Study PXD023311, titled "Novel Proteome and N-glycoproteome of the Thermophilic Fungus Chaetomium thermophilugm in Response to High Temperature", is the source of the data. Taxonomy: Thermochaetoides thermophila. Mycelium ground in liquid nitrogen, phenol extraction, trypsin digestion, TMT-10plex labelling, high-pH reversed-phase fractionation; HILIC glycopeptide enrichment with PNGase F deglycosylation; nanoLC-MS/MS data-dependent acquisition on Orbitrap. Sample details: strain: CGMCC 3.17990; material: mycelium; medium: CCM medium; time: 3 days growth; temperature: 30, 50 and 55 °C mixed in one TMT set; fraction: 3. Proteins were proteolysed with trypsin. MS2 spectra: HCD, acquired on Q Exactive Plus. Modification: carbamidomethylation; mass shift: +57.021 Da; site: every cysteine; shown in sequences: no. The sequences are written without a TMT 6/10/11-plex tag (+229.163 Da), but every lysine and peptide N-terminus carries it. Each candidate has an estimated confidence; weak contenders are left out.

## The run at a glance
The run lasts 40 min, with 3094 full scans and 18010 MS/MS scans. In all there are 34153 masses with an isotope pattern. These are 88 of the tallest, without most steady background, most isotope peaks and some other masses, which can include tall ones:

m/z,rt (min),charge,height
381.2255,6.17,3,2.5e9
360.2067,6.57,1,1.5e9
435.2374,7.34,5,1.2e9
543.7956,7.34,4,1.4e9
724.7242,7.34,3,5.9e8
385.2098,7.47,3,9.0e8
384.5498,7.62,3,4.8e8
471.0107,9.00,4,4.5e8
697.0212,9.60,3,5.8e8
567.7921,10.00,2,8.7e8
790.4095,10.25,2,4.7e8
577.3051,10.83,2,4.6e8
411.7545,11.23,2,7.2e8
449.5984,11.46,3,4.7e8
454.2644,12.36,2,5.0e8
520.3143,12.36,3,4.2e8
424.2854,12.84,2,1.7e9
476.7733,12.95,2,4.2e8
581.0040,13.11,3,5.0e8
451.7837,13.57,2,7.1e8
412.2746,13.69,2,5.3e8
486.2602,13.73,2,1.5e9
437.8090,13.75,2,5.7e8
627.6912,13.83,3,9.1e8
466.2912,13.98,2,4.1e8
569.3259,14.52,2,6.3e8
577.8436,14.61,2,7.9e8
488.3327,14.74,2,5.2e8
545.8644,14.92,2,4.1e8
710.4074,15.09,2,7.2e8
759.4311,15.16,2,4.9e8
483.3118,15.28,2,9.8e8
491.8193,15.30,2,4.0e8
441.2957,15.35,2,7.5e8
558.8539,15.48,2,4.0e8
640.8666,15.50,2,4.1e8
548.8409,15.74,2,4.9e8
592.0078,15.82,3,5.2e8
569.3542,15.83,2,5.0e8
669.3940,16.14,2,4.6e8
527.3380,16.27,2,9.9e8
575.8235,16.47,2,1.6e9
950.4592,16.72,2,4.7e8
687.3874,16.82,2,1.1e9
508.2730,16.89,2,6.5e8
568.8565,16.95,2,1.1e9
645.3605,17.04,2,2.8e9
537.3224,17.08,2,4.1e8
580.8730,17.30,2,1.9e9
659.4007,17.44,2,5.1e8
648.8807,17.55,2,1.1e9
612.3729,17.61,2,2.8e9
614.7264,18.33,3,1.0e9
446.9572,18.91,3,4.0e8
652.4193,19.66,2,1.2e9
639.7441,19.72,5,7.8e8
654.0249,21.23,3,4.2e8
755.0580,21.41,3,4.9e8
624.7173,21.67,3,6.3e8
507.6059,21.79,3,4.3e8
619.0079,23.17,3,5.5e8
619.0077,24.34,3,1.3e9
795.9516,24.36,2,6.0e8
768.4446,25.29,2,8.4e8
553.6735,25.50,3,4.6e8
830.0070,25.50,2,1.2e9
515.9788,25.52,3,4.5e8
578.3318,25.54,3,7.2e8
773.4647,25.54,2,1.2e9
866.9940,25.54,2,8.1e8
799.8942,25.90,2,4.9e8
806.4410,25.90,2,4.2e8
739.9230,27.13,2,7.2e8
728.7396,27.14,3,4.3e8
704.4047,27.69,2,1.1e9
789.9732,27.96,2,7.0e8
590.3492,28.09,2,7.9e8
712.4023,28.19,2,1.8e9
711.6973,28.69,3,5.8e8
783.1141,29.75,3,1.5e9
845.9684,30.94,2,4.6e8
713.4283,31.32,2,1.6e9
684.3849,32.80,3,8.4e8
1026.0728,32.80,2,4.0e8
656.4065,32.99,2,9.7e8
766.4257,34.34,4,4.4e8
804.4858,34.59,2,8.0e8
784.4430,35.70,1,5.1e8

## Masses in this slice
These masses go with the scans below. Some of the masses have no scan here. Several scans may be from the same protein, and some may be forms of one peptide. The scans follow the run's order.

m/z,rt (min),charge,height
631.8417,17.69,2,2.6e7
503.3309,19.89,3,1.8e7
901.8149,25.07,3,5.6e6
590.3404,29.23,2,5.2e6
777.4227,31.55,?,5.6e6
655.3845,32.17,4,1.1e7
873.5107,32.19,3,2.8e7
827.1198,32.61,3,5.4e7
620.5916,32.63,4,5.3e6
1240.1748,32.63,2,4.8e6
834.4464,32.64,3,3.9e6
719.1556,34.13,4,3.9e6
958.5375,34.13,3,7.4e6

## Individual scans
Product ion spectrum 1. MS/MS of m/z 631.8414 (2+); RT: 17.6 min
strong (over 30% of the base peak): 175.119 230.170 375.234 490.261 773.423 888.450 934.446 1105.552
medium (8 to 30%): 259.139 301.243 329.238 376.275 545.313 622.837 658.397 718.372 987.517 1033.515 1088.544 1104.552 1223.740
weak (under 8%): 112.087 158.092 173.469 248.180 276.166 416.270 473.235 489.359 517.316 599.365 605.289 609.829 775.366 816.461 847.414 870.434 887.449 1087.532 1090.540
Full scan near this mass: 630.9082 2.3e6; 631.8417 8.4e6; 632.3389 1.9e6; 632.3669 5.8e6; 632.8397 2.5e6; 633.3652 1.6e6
Match: VSELDDVTR, firm
Annotated peaks:
* 175.119 = y_1
* 276.166 = y_2
* 375.234 = y_3
* 490.261 = y_4
* 605.289 = y_5
* 718.372 = y_6
* 847.414 = y_7
* 934.446 = y_8
* 329.238 = b_1
* 416.270 = b_2
* 545.313 = b_3
* 658.397 = b_4
* 773.423 = b_5
* 888.450 = b_6
* 987.517 = b_7
* 158.092 = y_1-NH3
* 259.139 = y_2-NH3
* 473.235 = y_4-NH3
* 870.434 = b_6-H2O
* 301.243 = a_1
* 517.316 = a_3
* 622.837 = parent-H2O^2+
* 112.087 = R-NH3 immonium
* 230.170 = intact tag

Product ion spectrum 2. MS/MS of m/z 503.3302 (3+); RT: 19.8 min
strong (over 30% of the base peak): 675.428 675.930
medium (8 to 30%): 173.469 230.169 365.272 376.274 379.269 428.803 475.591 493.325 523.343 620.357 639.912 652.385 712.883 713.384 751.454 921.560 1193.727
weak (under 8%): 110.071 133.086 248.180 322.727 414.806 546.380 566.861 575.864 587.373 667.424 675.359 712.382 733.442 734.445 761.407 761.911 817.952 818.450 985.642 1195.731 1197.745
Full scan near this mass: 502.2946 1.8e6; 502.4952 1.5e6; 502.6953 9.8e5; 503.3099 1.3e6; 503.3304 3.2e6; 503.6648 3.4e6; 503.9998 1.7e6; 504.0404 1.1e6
Match: KGLVEFK, firm
Annotated peaks:
* 376.274 = y_1
* 523.343 = y_2
* 652.385 = y_3
* 751.454 = y_4
* 921.560 = y_6
* 322.727 = b_2^2+
* 379.269 = b_3^2+
* 428.803 = b_4^2+
* 985.642 = b_5
* 493.325 = b_5^2+
* 566.861 = b_6^2+
* 733.442 = y_4-H2O
* 230.169 = intact tag

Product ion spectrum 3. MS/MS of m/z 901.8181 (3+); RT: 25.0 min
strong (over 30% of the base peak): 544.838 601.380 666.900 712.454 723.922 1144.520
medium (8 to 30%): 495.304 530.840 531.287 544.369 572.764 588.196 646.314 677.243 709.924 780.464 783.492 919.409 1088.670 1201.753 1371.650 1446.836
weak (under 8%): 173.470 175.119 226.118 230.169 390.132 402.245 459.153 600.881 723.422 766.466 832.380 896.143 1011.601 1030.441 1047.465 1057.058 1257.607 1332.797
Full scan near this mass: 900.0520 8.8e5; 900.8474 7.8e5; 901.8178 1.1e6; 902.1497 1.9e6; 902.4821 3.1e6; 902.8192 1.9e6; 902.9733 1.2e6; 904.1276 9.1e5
Match: EKVSSVIMNLPQSADDEGGLR, firm
Annotated peaks:
* 175.119 = y_1
* 402.245 = y_4
* 531.287 = y_5
* 646.314 = y_6
* 832.380 = y_8
* 919.409 = y_9
* 1047.465 = y_10
* 1144.520 = y_11
* 572.764 = y_11^2+
* 1257.607 = y_12
* 1371.650 = y_13
* 495.304 = b_5^2+
* 1088.670 = b_6
* 544.838 = b_6^2+
* 1201.753 = b_7
* 601.380 = b_7^2+
* 1332.797 = b_8
* 666.900 = b_8^2+
* 1446.836 = b_9
* 723.922 = b_9^2+
* 780.464 = b_10^2+
* 1030.441 = y_10-NH3
* 896.143 = parent-NH3^3+
* 226.118 = internal PQ
* 230.169 = intact tag

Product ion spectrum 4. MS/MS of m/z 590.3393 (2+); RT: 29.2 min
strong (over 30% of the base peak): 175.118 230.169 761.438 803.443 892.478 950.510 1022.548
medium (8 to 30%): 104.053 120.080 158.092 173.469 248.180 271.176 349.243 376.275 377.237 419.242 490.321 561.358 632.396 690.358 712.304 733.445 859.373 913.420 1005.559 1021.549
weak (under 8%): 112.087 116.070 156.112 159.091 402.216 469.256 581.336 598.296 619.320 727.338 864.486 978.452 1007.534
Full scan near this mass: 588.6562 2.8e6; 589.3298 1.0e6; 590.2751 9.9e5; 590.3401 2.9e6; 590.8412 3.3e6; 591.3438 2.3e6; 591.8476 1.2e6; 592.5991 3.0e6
Match: FLAAEMLR, firm
Annotated peaks:
* 175.118 = y_1
* 419.242 = y_3
* 619.320 = y_5
* 690.358 = y_6
* 803.443 = y_7
* 377.237 = b_1
* 490.321 = b_2
* 561.358 = b_3
* 632.396 = b_4
* 761.438 = b_5
* 892.478 = b_6
* 1005.559 = b_7
* 158.092 = y_1-NH3
* 271.176 = y_2-NH3
* 402.216 = y_3-NH3
* 349.243 = a_1
* 733.445 = a_5
* 864.486 = a_6
* 581.336 = parent-H2O^2+
* 104.053 = M immonium
* 112.087 = R-NH3 immonium
* 120.080 = F immonium
* 230.169 = intact tag

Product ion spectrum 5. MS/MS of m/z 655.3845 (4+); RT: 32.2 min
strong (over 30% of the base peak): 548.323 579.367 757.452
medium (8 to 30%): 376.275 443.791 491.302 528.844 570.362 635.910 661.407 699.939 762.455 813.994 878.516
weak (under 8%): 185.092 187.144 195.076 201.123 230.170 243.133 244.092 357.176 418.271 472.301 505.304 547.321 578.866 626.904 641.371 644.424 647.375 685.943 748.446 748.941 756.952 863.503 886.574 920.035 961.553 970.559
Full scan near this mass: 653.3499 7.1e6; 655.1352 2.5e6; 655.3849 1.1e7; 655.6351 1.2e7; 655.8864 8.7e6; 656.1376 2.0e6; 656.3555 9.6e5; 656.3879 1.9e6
Match: KALDGLTLQDLETTIGDK, firm
Annotated peaks:
* 376.275 = y_1
* 491.302 = y_2
* 548.323 = y_3
* 661.407 = y_4
* 762.455 = y_5
* 863.503 = y_6
* 886.574 = b_4
* 443.791 = b_4^2+
* 472.301 = b_5^2+
* 528.844 = b_6^2+
* 579.367 = b_7^2+
* 635.910 = b_8^2+
* 699.939 = b_9^2+
* 757.452 = b_10^2+
* 813.994 = b_11^2+
* 878.516 = b_12^2+
* 570.362 = b_7-H2O^2+
* 626.904 = b_8-H2O^2+
* 748.446 = b_10-H2O^2+
* 748.941 = b_10-NH3^2+
* 920.035 = b_13-H2O^2+
* 970.559 = b_14-H2O^2+
* 243.133 = internal LE
* 244.092 = internal QD
* 357.176 = internal LQD
* 230.170 = intact tag

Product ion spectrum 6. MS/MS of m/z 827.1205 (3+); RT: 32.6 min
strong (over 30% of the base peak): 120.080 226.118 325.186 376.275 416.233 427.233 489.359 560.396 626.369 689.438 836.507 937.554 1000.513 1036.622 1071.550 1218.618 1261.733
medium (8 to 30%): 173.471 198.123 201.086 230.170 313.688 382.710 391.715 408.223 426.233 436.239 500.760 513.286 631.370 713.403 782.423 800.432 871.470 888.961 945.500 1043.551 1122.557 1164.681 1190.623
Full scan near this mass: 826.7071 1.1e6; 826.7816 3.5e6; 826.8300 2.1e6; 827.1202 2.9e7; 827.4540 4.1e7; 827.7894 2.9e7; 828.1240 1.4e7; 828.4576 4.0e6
Match: ADPISSAEAFPQVTFEAIK, firm
Annotated peaks:
* 376.275 = y_1
* 489.359 = y_2
* 560.396 = y_3
* 689.438 = y_4
* 836.507 = y_5
* 937.554 = y_6
* 1036.622 = y_7
* 1164.681 = y_8
* 1261.733 = y_9
* 631.370 = y_9^2+
* 416.233 = b_2
* 513.286 = b_3
* 626.369 = b_4
* 713.403 = b_5
* 800.432 = b_6
* 871.470 = b_7
* 1000.513 = b_8
* 1071.550 = b_9
* 1218.618 = b_10
* 782.423 = b_6-H2O
* 1043.551 = a_9
* 1190.623 = a_10
* 198.123 = internal PQ-CO
* 201.086 = internal AE
* 226.118 = internal PQ
* 325.186 = internal PQV
* 426.233 = internal PQVT
* 120.080 = F immonium
* 230.170 = intact tag

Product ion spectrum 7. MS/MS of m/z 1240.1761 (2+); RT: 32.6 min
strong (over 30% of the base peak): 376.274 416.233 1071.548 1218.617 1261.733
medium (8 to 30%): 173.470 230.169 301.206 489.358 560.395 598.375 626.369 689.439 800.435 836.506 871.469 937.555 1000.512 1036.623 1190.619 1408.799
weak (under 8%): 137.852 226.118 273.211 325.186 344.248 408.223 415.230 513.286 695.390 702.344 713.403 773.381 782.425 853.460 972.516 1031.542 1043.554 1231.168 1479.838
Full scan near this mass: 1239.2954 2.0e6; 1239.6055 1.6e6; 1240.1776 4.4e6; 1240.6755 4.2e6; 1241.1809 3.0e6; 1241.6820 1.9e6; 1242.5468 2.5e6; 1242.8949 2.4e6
The same neutral mass as scan 6, at another charge and at about the same time. Shared peaks include that scan's y_1, y_2, y_3, y_4, y_5, y_6, y_7 and y_9.
Match: ADPISSAEAFPQVTFEAIK, firm
Annotated peaks:
* 376.274 = y_1
* 489.358 = y_2
* 560.395 = y_3
* 689.439 = y_4
* 836.506 = y_5
* 937.555 = y_6
* 1036.623 = y_7
* 1261.733 = y_9
* 1408.799 = y_10
* 1479.838 = y_11
* 301.206 = b_1
* 416.233 = b_2
* 513.286 = b_3
* 626.369 = b_4
* 713.403 = b_5
* 800.435 = b_6
* 871.469 = b_7
* 1000.512 = b_8
* 1071.548 = b_9
* 1218.617 = b_10
* 695.390 = b_5-H2O
* 782.425 = b_6-H2O
* 853.460 = b_7-H2O
* 273.211 = a_1
* 598.375 = a_4
* 972.516 = a_8
* 1043.554 = a_9
* 1190.619 = a_10
* 1231.168 = parent-H2O^2+
* 226.118 = internal PQ
* 325.186 = internal PQV
* 702.344 = internal PQVTFE
* 230.169 = intact tag

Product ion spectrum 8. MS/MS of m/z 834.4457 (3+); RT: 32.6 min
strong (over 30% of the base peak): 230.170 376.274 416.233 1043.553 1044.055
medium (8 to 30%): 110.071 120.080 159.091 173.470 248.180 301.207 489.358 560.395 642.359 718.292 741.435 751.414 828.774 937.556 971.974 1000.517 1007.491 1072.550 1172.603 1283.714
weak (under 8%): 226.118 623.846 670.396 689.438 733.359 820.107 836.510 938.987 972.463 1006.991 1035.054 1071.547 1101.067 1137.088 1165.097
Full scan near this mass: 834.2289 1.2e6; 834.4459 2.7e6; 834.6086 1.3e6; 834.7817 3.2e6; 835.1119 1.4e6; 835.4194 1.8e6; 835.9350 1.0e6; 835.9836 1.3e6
Match: no reliable match

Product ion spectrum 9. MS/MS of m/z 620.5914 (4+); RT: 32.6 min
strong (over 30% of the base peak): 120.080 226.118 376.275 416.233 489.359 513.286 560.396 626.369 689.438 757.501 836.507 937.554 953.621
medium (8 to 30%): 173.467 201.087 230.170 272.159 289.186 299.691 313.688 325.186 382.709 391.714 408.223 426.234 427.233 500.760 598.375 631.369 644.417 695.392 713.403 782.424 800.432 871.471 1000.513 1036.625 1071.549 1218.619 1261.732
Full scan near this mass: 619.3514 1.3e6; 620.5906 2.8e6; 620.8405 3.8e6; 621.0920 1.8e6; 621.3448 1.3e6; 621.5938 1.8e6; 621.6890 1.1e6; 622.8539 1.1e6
The same neutral mass as scan 7, in a different charge state and at about the same time. The peaks in common include that scan's y_1, y_2, y_3, y_4, y_5, y_6, y_7 and y_9.
Match: ADPISSAEAFPQVTFEAIK, firm
Annotated peaks:
* 376.275 = y_1
* 489.359 = y_2
* 560.396 = y_3
* 689.438 = y_4
* 836.507 = y_5
* 937.554 = y_6
* 1036.625 = y_7
* 1261.732 = y_9
* 631.369 = y_9^2+
* 416.233 = b_2
* 513.286 = b_3
* 626.369 = b_4
* 713.403 = b_5
* 800.432 = b_6
* 871.471 = b_7
* 1000.513 = b_8
* 1071.549 = b_9
* 1218.619 = b_10
* 695.392 = b_5-H2O
* 782.424 = b_6-H2O
* 598.375 = a_4
* 201.087 = internal AE
* 226.118 = internal PQ
* 325.186 = internal PQV
* 426.234 = internal PQVT
* 120.080 = F immonium
* 230.170 = intact tag

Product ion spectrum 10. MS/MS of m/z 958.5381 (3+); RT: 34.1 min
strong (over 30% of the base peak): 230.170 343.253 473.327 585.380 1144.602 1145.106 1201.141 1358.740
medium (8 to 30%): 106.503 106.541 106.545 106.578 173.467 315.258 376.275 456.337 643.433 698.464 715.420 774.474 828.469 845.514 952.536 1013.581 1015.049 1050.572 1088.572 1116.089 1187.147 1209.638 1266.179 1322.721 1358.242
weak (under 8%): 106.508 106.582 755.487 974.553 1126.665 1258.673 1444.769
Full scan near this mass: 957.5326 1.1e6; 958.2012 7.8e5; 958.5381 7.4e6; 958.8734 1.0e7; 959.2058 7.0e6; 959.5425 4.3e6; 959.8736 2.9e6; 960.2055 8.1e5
Match: LIEIGNSGIFRPEMLEAMGLPK, firm
Annotated peaks:
* 376.275 = y_1
* 473.327 = y_2
* 643.433 = y_4
* 774.474 = y_5
* 845.514 = y_6
* 974.553 = y_7
* 1444.769 = y_11
* 1088.572 = y_18^2+
* 1145.106 = y_19^2+
* 1209.638 = y_20^2+
* 1266.179 = y_21^2+
* 343.253 = b_1
* 456.337 = b_2
* 585.380 = b_3
* 698.464 = b_4
* 755.487 = b_5
* 1013.581 = b_8
* 1126.665 = b_9
* 715.420 = b_11^2+
* 828.469 = b_13^2+
* 1015.049 = b_16^2+
* 1050.572 = b_17^2+
* 1116.089 = b_18^2+
* 1144.602 = b_19^2+
* 1201.141 = b_20^2+
* 315.258 = a_1
* 952.536 = parent-H2O^3+
* 230.170 = intact tag

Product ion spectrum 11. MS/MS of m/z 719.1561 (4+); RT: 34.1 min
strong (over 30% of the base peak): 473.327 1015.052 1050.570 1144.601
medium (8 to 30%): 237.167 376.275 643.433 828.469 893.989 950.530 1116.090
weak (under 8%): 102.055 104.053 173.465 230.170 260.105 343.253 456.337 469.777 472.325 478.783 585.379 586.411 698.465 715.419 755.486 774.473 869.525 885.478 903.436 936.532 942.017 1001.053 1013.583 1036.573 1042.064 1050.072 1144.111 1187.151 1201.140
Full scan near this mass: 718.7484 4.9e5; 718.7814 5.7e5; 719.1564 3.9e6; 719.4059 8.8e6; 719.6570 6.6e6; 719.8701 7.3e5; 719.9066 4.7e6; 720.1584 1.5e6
Same neutral mass as scan 10, in a different charge state and at about the same time. Recurring here: scan 10's b_17^2+, b_18^2+, b_19^2+, b_20^2+, y_1, y_2, y_4 and y_5.
Match: LIEIGNSGIFRPEMLEAMGLPK, firm
Annotated peaks:
* 376.275 = y_1
* 473.327 = y_2
* 237.167 = y_2^2+
* 586.411 = y_3
* 643.433 = y_4
* 774.473 = y_5
* 343.253 = b_1
* 456.337 = b_2
* 585.379 = b_3
* 698.465 = b_4
* 755.486 = b_5
* 869.525 = b_6
* 1013.583 = b_8
* 715.419 = b_11^2+
* 828.469 = b_13^2+
* 893.989 = b_14^2+
* 950.530 = b_15^2+
* 1015.052 = b_16^2+
* 1050.570 = b_17^2+
* 1116.090 = b_18^2+
* 1144.601 = b_19^2+
* 1201.140 = b_20^2+
* 885.478 = b_14-NH3^2+
* 942.017 = b_15-NH3^2+
* 1042.064 = b_17-NH3^2+
* 260.105 = internal AMG
* 102.055 = E immonium
* 104.053 = M immonium
* 230.170 = intact tag

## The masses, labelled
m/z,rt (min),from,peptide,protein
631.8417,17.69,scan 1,VSELDDVTR,Fumarate reductase (G0SAV6)
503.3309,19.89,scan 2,KGLVEFK,FAD-dependent oxidoreductase 2 FAD-binding domain-containing protein (G0S3E1)
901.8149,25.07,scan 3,EKVSSVIMNLPQSADDEGGLR,Fumarate reductase (G0SAV6)
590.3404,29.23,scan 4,FLAAEMLR,Fumarate reductase (G0SAV6)
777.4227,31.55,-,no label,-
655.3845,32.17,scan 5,KALDGLTLQDLETTIGDK,Phenylalanine--tRNA ligase alpha subunit (G0S6W7)
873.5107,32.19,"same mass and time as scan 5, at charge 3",KALDGLTLQDLETTIGDK,Phenylalanine--tRNA ligase alpha subunit (G0S6W7)
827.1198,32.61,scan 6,ADPISSAEAFPQVTFEAIK,Phenylalanine--tRNA ligase alpha subunit (G0S6W7)
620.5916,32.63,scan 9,ADPISSAEAFPQVTFEAIK,Phenylalanine--tRNA ligase alpha subunit (G0S6W7)
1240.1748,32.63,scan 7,ADPISSAEAFPQVTFEAIK,Phenylalanine--tRNA ligase alpha subunit (G0S6W7)
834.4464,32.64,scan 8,no label,-
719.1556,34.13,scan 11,LIEIGNSGIFRPEMLEAMGLPK,Phenylalanine--tRNA ligase alpha subunit (G0S6W7)
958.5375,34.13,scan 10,LIEIGNSGIFRPEMLEAMGLPK,Phenylalanine--tRNA ligase alpha subunit (G0S6W7)

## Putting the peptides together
- Scans 1, 3 and 4: 3 peptides of Fumarate reductase (CTHT_0047930, G0SAV6, Chaetomium thermophilum). These scans cover residues 328-335, 356-376 and 410-418 of its 541 residues.
- Scans 5, 6, 7, 9, 10 and 11: 3 peptides of Phenylalanine--tRNA ligase alpha subunit (CTHT_0027130, G0S6W7, Chaetomium thermophilum). These scans cover residues 23-41, 88-105 and 423-444 of its 492 residues.